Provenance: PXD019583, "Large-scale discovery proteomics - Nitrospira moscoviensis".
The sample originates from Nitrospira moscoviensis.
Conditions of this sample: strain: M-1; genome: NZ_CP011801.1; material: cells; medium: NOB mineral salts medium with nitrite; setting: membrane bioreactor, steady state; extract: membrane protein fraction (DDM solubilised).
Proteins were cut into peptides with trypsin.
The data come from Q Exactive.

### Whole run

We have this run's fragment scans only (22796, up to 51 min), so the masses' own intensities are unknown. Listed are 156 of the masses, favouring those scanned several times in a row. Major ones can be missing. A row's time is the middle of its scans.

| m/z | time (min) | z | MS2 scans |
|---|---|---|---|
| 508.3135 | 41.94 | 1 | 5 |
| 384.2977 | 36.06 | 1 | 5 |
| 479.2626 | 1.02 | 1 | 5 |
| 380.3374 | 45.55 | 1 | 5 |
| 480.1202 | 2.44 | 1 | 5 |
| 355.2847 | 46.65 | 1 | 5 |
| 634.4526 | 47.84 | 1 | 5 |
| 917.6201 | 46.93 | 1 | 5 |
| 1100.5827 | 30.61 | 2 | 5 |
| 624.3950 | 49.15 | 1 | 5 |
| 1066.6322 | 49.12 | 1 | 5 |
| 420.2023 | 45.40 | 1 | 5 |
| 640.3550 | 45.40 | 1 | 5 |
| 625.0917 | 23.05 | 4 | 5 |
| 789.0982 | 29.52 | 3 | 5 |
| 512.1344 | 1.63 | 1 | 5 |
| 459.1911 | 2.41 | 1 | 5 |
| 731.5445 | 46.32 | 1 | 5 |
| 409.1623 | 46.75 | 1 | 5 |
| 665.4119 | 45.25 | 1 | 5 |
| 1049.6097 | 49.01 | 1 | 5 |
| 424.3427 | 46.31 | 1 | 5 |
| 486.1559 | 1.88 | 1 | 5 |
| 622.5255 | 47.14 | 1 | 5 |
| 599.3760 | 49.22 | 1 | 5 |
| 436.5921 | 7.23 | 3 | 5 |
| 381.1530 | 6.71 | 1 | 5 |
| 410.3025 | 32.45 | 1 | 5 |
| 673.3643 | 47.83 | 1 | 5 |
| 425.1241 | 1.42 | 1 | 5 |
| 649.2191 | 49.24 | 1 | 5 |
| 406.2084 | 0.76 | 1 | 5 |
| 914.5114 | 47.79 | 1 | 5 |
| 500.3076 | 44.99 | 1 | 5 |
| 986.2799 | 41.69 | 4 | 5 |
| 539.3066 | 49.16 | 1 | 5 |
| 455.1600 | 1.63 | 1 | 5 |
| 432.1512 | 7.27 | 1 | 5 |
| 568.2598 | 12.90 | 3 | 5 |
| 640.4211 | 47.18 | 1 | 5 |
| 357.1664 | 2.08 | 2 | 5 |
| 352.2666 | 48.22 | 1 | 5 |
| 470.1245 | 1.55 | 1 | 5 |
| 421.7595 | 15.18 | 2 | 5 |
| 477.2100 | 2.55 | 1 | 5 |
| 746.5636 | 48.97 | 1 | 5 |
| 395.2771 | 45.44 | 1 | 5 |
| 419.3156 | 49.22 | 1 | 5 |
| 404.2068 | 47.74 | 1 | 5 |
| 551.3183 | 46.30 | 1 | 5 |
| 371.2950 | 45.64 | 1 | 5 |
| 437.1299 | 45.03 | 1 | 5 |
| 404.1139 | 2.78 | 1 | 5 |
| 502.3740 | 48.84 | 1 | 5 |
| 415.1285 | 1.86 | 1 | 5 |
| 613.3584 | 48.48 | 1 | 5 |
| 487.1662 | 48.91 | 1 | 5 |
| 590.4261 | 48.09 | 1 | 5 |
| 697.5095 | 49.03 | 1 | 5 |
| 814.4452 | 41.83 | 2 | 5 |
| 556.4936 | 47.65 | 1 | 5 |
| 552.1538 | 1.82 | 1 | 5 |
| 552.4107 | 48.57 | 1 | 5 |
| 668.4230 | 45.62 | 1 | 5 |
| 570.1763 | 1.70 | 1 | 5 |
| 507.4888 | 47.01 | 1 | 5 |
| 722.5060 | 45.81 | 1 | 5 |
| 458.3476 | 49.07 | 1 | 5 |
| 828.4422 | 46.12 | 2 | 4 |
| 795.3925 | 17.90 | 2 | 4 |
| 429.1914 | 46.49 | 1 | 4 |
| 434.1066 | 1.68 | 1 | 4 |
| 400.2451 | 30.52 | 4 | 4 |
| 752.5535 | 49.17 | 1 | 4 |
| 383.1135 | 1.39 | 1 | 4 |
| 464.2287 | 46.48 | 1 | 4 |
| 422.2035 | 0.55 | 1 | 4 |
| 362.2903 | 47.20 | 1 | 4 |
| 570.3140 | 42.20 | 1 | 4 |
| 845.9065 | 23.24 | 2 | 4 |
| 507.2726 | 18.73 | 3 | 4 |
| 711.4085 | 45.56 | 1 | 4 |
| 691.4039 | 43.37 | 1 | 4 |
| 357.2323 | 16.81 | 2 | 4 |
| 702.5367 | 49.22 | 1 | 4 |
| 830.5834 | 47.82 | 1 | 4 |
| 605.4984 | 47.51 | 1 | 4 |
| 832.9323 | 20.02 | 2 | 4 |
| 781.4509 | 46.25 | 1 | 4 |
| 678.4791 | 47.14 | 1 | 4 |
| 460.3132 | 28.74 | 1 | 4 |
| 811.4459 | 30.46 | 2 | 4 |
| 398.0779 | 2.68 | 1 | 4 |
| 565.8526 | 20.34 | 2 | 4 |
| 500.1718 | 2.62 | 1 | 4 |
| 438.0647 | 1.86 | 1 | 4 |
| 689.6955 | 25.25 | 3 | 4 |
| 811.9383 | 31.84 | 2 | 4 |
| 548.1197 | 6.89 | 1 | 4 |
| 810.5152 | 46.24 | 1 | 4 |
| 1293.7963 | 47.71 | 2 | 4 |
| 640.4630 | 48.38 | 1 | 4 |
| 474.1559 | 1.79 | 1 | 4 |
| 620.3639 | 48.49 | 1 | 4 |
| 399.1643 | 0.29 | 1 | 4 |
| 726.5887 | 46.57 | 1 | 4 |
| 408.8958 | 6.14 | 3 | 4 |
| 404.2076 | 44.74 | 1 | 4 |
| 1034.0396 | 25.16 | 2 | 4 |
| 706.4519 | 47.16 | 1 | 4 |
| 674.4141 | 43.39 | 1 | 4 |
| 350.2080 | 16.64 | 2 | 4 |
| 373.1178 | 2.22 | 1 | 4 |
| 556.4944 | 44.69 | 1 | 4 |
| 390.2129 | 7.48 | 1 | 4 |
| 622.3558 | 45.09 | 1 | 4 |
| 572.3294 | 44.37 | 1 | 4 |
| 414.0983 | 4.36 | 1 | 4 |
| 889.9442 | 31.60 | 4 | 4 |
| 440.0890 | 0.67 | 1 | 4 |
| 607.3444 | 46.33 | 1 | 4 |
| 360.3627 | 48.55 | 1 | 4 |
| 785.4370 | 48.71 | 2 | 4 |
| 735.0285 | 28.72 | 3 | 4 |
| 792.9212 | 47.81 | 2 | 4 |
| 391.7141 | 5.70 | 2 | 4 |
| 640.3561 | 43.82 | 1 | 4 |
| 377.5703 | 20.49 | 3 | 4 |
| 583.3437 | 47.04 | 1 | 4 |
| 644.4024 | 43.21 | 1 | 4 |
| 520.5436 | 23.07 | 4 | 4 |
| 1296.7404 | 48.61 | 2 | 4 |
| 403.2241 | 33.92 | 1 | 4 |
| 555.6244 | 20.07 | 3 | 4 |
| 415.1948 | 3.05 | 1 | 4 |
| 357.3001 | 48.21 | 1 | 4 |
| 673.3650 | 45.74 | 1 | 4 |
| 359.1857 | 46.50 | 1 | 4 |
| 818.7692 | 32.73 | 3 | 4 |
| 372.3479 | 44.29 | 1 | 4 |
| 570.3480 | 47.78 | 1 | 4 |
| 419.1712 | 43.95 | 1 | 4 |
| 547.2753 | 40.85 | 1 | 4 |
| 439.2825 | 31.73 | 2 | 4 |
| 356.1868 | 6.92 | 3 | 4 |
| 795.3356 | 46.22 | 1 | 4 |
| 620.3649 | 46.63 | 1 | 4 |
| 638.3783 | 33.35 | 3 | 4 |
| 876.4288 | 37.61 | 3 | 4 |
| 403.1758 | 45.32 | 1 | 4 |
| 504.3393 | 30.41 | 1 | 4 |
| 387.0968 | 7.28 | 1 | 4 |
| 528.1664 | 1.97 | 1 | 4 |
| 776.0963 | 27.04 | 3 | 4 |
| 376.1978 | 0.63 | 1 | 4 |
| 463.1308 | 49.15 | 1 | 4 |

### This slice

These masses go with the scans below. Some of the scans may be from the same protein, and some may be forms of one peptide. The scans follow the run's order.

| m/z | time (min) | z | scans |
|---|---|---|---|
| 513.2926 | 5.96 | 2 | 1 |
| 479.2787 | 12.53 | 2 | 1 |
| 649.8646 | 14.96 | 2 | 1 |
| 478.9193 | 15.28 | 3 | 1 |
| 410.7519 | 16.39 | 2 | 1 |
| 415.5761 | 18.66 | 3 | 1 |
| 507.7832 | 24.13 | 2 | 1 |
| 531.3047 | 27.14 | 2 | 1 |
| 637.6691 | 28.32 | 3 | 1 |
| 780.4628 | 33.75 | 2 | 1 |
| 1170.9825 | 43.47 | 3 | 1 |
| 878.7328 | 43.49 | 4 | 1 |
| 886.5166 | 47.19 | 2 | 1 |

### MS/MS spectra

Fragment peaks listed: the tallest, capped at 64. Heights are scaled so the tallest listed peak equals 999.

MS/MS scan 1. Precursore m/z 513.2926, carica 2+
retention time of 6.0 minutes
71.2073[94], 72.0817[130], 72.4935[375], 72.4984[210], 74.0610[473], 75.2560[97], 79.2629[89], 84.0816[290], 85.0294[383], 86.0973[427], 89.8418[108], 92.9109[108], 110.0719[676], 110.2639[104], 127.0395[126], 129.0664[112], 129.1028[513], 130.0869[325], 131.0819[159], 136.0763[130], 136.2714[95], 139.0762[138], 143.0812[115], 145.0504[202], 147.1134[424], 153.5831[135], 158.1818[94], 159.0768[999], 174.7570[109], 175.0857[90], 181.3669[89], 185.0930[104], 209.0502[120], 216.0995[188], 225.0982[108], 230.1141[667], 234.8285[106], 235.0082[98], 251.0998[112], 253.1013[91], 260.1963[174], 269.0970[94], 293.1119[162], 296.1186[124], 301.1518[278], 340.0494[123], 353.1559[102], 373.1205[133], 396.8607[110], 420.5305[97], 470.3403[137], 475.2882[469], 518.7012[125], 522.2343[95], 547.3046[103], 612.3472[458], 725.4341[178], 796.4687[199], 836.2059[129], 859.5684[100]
Interpreted peaks: {"74.0610": "a1+", "84.0816": "immonium K-NH3", "86.0973": "immonium L/I", "110.0719": "immonium H", "129.0664": "int GA", "129.1028": "y1-H2O+", "130.0869": "y1-NH3+", "131.0819": "a2+", "143.0812": "int AA", "147.1134": "y1+", "159.0768": "b2+", "216.0995": "int SQ", "225.0982": "int HS", "230.1141": "b3+", "260.1963": "y2+", "301.1518": "b4+", "353.1559": "int HSQ", "475.2882": "y4+", "612.3472": "y5+", "725.4341": "y6+", "796.4687": "y7+"}
Peptide: TGAALHSQLK - near certain, 99%
Source protein: LysM domain-containing protein (NITMOv2_3366, A0A0K2GFM2)

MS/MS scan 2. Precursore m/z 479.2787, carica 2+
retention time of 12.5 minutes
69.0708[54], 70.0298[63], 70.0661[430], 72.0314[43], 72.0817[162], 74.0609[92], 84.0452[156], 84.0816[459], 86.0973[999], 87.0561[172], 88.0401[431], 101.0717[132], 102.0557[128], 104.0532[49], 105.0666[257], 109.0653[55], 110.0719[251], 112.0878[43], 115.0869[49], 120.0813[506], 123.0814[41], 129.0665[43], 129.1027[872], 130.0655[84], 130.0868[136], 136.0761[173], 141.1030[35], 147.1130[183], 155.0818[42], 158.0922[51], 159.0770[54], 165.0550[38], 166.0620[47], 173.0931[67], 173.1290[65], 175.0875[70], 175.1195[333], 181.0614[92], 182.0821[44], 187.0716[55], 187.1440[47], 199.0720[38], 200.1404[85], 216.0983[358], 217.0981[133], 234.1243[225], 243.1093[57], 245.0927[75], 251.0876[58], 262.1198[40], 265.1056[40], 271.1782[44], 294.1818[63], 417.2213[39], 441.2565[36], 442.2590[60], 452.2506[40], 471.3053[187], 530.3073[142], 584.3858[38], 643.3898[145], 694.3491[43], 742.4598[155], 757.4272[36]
Interpreted peaks: {"72.0817": "immonium V", "84.0452": "immonium Q-NH3", "86.0973": "immonium L/I", "87.0561": "immonium N", "101.0717": "immonium Q", "112.0878": "immonium R-NH3", "158.0922": "y1-NH3+", "175.1195": "y1+", "199.0720": "b2-NH3+", "216.0983": "b2+", "271.1782": "y2-NH3+", "530.3073": "y4+", "643.3898": "y5+", "742.4598": "y6+"}
Peptide: SQVLNQIR - very likely, 95%
Source protein: UTP--glucose-1-phosphate uridylyltransferase (galU, A0A0K2GG59)

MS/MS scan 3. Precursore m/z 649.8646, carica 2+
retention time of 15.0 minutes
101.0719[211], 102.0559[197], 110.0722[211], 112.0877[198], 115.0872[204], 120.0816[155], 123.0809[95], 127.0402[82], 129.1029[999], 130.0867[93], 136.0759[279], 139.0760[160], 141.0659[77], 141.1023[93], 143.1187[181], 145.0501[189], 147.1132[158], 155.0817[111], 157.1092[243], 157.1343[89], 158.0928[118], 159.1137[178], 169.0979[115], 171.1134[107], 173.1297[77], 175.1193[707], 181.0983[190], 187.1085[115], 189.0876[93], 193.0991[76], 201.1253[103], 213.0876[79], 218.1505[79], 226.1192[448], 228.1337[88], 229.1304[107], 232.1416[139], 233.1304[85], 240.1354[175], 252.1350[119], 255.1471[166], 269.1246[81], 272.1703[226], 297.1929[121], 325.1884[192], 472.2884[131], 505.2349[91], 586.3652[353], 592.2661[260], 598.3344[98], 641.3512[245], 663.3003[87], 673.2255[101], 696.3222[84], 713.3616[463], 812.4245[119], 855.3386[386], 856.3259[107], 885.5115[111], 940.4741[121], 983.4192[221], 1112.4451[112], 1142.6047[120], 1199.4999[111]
Interpreted peaks: {"101.0719": "immonium Q", "102.0559": "immonium E", "112.0877": "immonium R-NH3", "157.1092": "y1-H2O+", "158.0928": "y1-NH3+", "175.1193": "y1+", "229.1304": "y2-NH3+", "586.3652": "y5+", "598.3344": "b5+", "641.3512": "precursor-NH3++", "696.3222": "b6-NH3+", "713.3616": "b6+", "812.4245": "b7+", "885.5115": "y8+", "940.4741": "b8+", "1142.6047": "y10+"}
Peptide: RQELADVQIAR - near certain, 99%
Source protein: LysM domain-containing protein (NITMOv2_3366, A0A0K2GFM2)

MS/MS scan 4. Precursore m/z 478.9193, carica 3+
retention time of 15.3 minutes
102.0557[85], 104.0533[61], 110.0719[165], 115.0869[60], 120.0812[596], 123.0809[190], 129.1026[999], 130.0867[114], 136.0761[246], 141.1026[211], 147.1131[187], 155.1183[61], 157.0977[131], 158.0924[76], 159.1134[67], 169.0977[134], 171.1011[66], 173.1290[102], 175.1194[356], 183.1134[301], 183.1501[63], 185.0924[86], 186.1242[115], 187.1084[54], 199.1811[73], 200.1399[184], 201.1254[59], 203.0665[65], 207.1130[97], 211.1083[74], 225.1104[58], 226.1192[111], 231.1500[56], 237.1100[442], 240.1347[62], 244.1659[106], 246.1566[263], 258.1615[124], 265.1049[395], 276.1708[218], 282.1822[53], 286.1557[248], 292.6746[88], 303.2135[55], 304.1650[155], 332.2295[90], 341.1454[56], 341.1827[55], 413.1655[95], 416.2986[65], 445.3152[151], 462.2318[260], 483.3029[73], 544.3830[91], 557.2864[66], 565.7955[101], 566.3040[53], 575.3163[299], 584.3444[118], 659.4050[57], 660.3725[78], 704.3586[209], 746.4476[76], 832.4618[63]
Interpreted peaks: none
Peptide: unknown

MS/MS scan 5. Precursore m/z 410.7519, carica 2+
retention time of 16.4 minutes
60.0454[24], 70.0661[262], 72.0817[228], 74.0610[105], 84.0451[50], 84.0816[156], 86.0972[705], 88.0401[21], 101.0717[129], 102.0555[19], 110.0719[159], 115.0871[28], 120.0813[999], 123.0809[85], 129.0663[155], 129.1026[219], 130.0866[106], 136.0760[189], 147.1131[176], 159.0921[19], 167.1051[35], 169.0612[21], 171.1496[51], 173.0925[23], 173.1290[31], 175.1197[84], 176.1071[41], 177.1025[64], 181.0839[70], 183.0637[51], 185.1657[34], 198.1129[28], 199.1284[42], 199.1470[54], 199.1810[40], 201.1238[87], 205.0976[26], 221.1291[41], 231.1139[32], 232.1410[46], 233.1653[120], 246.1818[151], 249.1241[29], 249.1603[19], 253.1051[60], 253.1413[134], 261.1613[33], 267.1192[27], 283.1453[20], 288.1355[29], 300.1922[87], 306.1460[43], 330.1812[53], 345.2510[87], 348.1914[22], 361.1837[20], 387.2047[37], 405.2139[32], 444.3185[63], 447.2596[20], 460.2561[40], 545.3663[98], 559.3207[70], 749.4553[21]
Interpreted peaks: {"72.0817": "immonium V", "74.0610": "immonium T", "84.0816": "immonium K-NH3", "101.0717": "a2+", "120.0813": "immonium F", "129.0663": "b2+", "129.1026": "y1-H2O+", "130.0866": "y1-NH3+", "147.1131": "y1+", "246.1818": "y2+", "288.1355": "int GFT-H2O", "300.1922": "int TVV", "306.1460": "int GFT", "330.1812": "int FTV-H2O", "345.2510": "y3+", "348.1914": "int FTV", "405.2139": "int GFTV", "444.3185": "y4+", "447.2596": "int FTVV", "545.3663": "y5+", "749.4553": "y7+"}
Peptide: AGFTVVVK - near certain, 99%
Source protein: D-3-phosphoglycerate dehydrogenase (serA, A0A0K2GHQ9)

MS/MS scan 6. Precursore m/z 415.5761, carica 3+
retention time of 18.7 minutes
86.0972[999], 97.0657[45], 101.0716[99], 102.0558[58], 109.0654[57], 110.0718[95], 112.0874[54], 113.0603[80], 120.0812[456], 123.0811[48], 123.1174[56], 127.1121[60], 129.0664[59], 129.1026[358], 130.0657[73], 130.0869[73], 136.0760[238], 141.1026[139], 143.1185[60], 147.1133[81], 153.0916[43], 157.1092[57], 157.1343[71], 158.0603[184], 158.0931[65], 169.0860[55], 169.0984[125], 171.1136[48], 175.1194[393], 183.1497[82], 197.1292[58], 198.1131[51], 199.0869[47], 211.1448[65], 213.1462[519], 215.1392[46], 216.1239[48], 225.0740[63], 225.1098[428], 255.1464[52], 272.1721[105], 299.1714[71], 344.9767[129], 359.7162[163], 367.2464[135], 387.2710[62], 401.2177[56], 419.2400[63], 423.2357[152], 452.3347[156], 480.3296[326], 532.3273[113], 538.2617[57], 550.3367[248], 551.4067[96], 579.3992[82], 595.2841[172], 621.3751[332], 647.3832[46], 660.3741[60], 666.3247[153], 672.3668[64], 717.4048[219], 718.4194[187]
Interpreted peaks: {"86.0972": "immonium L/I", "112.0874": "immonium R-NH3", "120.0812": "immonium F", "157.1092": "y1-H2O+", "158.0931": "y1-NH3+", "175.1194": "y1+", "367.2464": "b3+", "423.2357": "y3+", "452.3347": "a4+", "480.3296": "b4+", "538.2617": "y4+", "551.4067": "a5+", "579.3992": "b5+", "595.2841": "y5+", "666.3247": "y6+"}
Peptide: RPLLVAGDTFR - near certain, 99%
Source protein: Signal recognition particle receptor FtsY (ftsY, A0A0K2GIP2)

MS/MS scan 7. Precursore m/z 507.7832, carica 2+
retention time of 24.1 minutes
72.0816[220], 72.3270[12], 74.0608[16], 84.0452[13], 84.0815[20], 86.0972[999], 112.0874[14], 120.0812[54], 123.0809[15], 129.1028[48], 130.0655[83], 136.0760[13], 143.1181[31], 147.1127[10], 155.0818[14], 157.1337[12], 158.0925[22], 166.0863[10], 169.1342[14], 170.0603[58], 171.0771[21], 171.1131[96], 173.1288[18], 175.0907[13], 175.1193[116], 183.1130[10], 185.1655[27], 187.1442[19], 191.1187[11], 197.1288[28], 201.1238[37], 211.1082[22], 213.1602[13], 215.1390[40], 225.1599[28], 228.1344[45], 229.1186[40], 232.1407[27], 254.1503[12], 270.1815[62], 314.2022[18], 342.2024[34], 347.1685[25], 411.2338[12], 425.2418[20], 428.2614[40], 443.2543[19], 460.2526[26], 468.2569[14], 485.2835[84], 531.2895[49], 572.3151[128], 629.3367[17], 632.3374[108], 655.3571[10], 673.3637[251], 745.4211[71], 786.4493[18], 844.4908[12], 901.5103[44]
Interpreted peaks: {"72.0816": "immonium V", "84.0452": "immonium E-H2O", "86.0972": "immonium L/I", "112.0874": "immonium R-NH3", "158.0925": "y1-NH3+", "175.1193": "y1+", "185.1655": "int VL-CO", "201.1238": "a2+", "211.1082": "b2-H2O+", "213.1602": "int VL", "228.1344": "int VQ", "229.1186": "b2+", "232.1407": "y2+", "342.2024": "b3+", "673.3637": "y6+", "786.4493": "y7+"}
Peptide: EVLDVVQGR - near certain, 98%
Source protein: Solute-binding protein family 3/N-terminal domain-containing protein (NITMOv2_3202, A0A0K2GF71)
Probably co-isolated: IGVLTALGDR (2+, m/z 507.80): b2+ 171.1131, b3+ 270.1815, y3+ 347.1685, y4+ 460.2526, y5+ 531.2895, y6+ 632.3374, y7+ 745.4211, y8+ 844.4908, y9+ 901.5103

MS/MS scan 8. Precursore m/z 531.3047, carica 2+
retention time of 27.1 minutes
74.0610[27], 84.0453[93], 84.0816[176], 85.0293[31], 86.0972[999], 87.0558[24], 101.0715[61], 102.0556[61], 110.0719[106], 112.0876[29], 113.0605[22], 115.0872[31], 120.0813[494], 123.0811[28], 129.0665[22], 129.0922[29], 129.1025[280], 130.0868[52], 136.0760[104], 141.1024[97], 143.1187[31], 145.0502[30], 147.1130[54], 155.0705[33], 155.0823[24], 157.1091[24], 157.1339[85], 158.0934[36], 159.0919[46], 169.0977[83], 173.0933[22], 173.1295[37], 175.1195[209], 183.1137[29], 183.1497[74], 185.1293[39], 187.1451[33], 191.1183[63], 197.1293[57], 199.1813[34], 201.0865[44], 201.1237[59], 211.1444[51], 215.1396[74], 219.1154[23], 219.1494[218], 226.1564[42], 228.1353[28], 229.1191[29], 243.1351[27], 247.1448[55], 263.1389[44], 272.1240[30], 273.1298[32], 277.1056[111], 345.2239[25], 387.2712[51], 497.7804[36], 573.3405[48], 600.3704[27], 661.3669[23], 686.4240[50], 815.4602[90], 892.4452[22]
Interpreted peaks: {"84.0453": "immonium E-H2O", "86.0972": "immonium L/I", "102.0556": "immonium E", "112.0876": "immonium R-NH3", "120.0813": "immonium F", "157.1091": "y1-H2O+", "157.1339": "int IA-CO", "158.0934": "y1-NH3+", "175.1195": "y1+", "185.1293": "int IA", "201.1237": "int VE-CO", "219.1494": "a2+", "229.1191": "int VE", "243.1351": "y4-NH3++", "247.1448": "b2+", "387.2712": "y3+", "573.3405": "y5+", "686.4240": "y6+", "815.4602": "y7+"}
Peptide: FVEIADVIR - near certain, 99%
Source protein: 1-deoxy-D-xylulose 5-phosphate reductoisomerase (dxr, A0A0K2GA35)

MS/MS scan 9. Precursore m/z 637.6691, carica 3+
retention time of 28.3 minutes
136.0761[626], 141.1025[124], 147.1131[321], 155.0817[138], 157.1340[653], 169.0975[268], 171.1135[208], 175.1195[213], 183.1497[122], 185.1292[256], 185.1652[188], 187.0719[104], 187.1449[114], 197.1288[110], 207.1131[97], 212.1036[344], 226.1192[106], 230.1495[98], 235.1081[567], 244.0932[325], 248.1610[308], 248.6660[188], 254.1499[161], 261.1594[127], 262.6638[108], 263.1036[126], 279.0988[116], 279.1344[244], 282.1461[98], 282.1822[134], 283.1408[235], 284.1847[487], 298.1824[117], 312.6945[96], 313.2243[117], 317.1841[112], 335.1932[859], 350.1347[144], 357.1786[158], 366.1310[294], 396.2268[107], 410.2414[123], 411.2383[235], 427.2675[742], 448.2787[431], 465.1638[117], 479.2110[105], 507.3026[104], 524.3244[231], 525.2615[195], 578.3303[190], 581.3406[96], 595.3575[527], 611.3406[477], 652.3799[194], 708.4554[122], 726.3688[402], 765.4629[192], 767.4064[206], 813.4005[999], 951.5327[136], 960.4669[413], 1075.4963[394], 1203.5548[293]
Interpreted peaks: {"136.0761": "immonium Y", "141.1025": "int PA-CO", "147.1131": "y1+", "157.1340": "a2+", "169.0975": "int PA", "171.1135": "int LG", "185.1292": "b2+", "187.0719": "int AD", "207.1131": "int FS-CO", "212.1036": "int NP", "230.1495": "y2-H2O+", "235.1081": "int FS", "244.0932": "int GAD", "248.1610": "y2+", "254.1499": "b5-NH3++", "262.6638": "b5++", "263.1036": "int DF", "279.0988": "int DY", "282.1822": "int PAL", "283.1408": "int NPA", "298.1824": "b6++", "313.2243": "b3+", "317.1841": "y3-H2O+", "335.1932": "y3+", "350.1347": "int DFS", "357.1786": "int LGAD", "366.1310": "int SDY", "396.2268": "int NPAL", "410.2414": "b4-NH3+", "411.2383": "int KNPA", "427.2675": "b4+", "448.2787": "y4+", "465.1638": "int DFSD", "479.2110": "int SDYL", "524.3244": "b5+", "578.3303": "b6-NH3+", "595.3575": "b6+", "611.3406": "y5+", "726.3688": "y6+", "765.4629": "b8+", "813.4005": "y7+", "951.5327": "b10+", "960.4669": "y8+", "1075.4963": "y9+", "1203.5548": "y11+"}
Peptide: ALKNPALGADFSDYLSTK - near certain, 99%
Source protein: UTP--glucose-1-phosphate uridylyltransferase (galU, A0A0K2GG59)

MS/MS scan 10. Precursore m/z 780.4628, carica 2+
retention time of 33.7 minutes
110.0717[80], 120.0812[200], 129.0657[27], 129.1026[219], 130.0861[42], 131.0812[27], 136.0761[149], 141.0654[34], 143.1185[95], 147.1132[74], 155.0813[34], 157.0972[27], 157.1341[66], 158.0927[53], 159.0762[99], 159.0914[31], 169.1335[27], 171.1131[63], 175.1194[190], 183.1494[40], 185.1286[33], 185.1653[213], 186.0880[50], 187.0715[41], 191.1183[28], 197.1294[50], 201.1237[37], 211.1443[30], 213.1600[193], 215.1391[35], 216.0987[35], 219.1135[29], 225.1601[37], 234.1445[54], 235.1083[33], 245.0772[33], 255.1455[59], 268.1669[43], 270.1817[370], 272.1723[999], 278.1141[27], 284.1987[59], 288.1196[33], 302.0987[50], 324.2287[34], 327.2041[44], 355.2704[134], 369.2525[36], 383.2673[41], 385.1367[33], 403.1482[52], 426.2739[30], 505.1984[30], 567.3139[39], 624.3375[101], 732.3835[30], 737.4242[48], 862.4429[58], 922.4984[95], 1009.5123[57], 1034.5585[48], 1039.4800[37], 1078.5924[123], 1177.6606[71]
Interpreted peaks: {"129.1026": "y1-H2O+", "130.0861": "y1-NH3+", "136.0761": "immonium Y", "147.1132": "y1+", "185.1653": "a2+", "213.1600": "b2+", "234.1445": "y2+", "270.1817": "b3+", "278.1141": "int GGY", "284.1987": "int LGI", "327.2041": "int GIVG", "355.2704": "a4+", "369.2525": "int IVGV", "383.2673": "b4+", "567.3139": "y5+", "624.3375": "y6+", "737.4242": "y7+", "922.4984": "y9+", "1078.5924": "y11+", "1177.6606": "y12+"}
Peptide: VLGIVGVGQIGGYLSK - near certain, 99%
Source protein: D-3-phosphoglycerate dehydrogenase (serA, A0A0K2GHQ9)
Probably co-isolated: TGEDFFGALYADPR (2+, m/z 779.86): b2+ 159.0762, y1+ 175.1194, y2+ 272.1723, b3+ 288.1196, b4+ 403.1482, y8+ 862.4429, y9+ 1009.5123

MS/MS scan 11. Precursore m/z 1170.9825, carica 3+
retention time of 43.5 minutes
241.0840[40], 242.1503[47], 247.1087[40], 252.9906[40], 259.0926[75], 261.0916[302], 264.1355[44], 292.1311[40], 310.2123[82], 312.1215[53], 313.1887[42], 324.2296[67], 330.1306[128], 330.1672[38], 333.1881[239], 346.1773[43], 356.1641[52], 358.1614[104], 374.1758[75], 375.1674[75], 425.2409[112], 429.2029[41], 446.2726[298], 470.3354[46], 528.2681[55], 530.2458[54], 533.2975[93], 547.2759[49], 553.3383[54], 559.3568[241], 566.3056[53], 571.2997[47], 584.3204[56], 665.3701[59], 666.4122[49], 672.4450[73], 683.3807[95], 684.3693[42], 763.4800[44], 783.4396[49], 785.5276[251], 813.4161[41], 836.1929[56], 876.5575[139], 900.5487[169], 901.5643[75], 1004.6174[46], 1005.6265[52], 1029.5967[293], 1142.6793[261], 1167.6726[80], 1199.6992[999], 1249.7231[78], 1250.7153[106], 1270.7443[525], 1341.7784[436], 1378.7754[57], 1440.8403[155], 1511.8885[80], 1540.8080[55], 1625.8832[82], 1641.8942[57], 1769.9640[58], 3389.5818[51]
Interpreted peaks: {"241.0840": "int EE-H2O", "242.1503": "int IQ", "259.0926": "int EE", "261.0916": "b2+", "264.1355": "int QY-CO", "292.1311": "int QY", "310.2123": "int PLV", "312.1215": "int EEA-H2O", "313.1887": "int AVAA", "324.2296": "int LPL", "330.1306": "int EEA", "330.1672": "int TVE", "333.1881": "y3+", "346.1773": "a3+", "356.1641": "b3-H2O+", "358.1614": "int VEE", "374.1758": "b3+", "425.2409": "int PLVD", "446.2726": "y4+", "553.3383": "int PLVDK", "559.3568": "y5+", "566.3056": "b5-H2O+", "665.3701": "b6-H2O+", "672.4450": "y6+", "683.3807": "b6+", "785.5276": "y7+", "900.5487": "y8+", "1029.5967": "y9+", "1142.6793": "y10+", "1199.6992": "y11+", "1249.7231": "b11+", "1270.7443": "y12+", "1341.7784": "y13+", "1440.8403": "y14+", "1511.8885": "y15+", "1641.8942": "b14+", "1769.9640": "y17+"}
Peptide: EMLPLVDKPLIQYTVEEAVAAGIEDIIIITGR at M+1 - near certain, 98%
Source protein: UTP--glucose-1-phosphate uridylyltransferase (galU, A0A0K2GG59)

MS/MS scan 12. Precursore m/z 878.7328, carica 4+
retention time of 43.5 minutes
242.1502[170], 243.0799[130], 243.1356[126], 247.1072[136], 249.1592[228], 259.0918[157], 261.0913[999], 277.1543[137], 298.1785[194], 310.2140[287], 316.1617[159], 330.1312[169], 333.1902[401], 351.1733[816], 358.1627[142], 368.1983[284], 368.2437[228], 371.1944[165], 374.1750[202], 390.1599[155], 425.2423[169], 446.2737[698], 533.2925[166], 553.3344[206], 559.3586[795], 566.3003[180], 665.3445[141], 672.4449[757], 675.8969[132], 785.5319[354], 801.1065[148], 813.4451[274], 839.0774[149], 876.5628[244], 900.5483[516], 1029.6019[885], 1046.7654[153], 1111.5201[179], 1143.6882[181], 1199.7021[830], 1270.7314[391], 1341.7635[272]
Interpreted peaks: {"242.1502": "int AVA", "243.0799": "b2-H2O+", "243.1356": "int IQ(deam)", "259.0918": "int EE", "261.0913": "b2+", "310.2140": "int PLV", "316.1617": "y3-NH3+", "330.1312": "int EEA", "333.1902": "y3+", "358.1627": "int VEE", "371.1944": "int EAVA", "374.1750": "b3+", "425.2423": "int PLVD", "446.2737": "y4+", "553.3344": "int PLVDK", "559.3586": "y5+", "566.3003": "b5-H2O+", "672.4449": "y6+", "785.5319": "y7+", "900.5483": "y8+", "1029.6019": "y9+", "1199.7021": "y11+", "1270.7314": "y12+", "1341.7635": "y13+"}
Peptide: EMLPLVDKPLIQ(deam)YTVEEAVAAGIEDIIIITGR at M+1 - toss-up, 60% or EMLPLVDKPLIQYTVEEAVAAGIEDIIIITGR at M+2 - long shot, 30%
Deamidation and a 13C precursor both add about 1 Da.
Source protein: UTP--glucose-1-phosphate uridylyltransferase (galU, A0A0K2GG59)

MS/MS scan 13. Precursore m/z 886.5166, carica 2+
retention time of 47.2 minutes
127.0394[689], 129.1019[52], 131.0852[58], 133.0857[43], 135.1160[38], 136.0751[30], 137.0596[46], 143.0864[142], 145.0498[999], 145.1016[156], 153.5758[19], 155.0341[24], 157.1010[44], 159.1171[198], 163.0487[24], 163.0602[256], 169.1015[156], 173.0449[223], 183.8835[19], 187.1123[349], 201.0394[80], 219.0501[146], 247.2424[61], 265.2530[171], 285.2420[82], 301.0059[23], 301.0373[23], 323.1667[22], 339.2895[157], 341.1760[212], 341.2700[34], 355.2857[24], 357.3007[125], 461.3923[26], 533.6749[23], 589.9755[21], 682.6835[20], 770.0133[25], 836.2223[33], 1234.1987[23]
Interpreted peaks: none
Peptide: no reliable match

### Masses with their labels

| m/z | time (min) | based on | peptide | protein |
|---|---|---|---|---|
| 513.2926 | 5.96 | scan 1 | TGAALHSQLK | LysM domain-containing protein (A0A0K2GFM2) |
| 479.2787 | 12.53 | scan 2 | SQVLNQIR | galU |
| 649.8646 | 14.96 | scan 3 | RQELADVQIAR | LysM domain-containing protein (A0A0K2GFM2) |
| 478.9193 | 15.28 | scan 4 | unlabelled | - |
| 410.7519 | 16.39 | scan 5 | AGFTVVVK | serA |
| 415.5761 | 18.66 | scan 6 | RPLLVAGDTFR | ftsY |
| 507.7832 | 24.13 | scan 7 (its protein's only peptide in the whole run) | EVLDVVQGR | Solute-binding protein family 3/N-terminal domain-containing protein (A0A0K2GF71) (rests on one peptide) |
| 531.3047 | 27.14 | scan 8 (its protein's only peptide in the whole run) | FVEIADVIR | dxr (rests on one peptide) |
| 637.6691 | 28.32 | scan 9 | ALKNPALGADFSDYLSTK | galU |
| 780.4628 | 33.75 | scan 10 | VLGIVGVGQIGGYLSK | serA |
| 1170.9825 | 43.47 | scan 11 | EMLPLVDKPLIQYTVEEAVAAGIEDIIIITGR at M+1 | galU |
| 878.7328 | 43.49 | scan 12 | EMLPLVDKPLIQ(deam)YTVEEAVAAGIEDIIIITGR at M+1 (uncertain) | galU |
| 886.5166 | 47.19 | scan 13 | unlabelled | - |

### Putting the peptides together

- Scans 1 and 3: 2 peptides of LysM domain-containing protein (NITMOv2_3366, A0A0K2GFM2). These scans cover residues 73-83 and 124-133 of its 264 residues.
- Scans 2, 9, 11 and 12: 3 peptides of UTP--glucose-1-phosphate uridylyltransferase (galU, A0A0K2GG59). These scans cover residues 29-60, 85-92 and 270-287 of its 297 residues.
- Scans 5 and 10: 2 peptides of D-3-phosphoglycerate dehydrogenase (serA, A0A0K2GHQ9). These scans cover residues 24-31 and 145-160 of its 531 residues.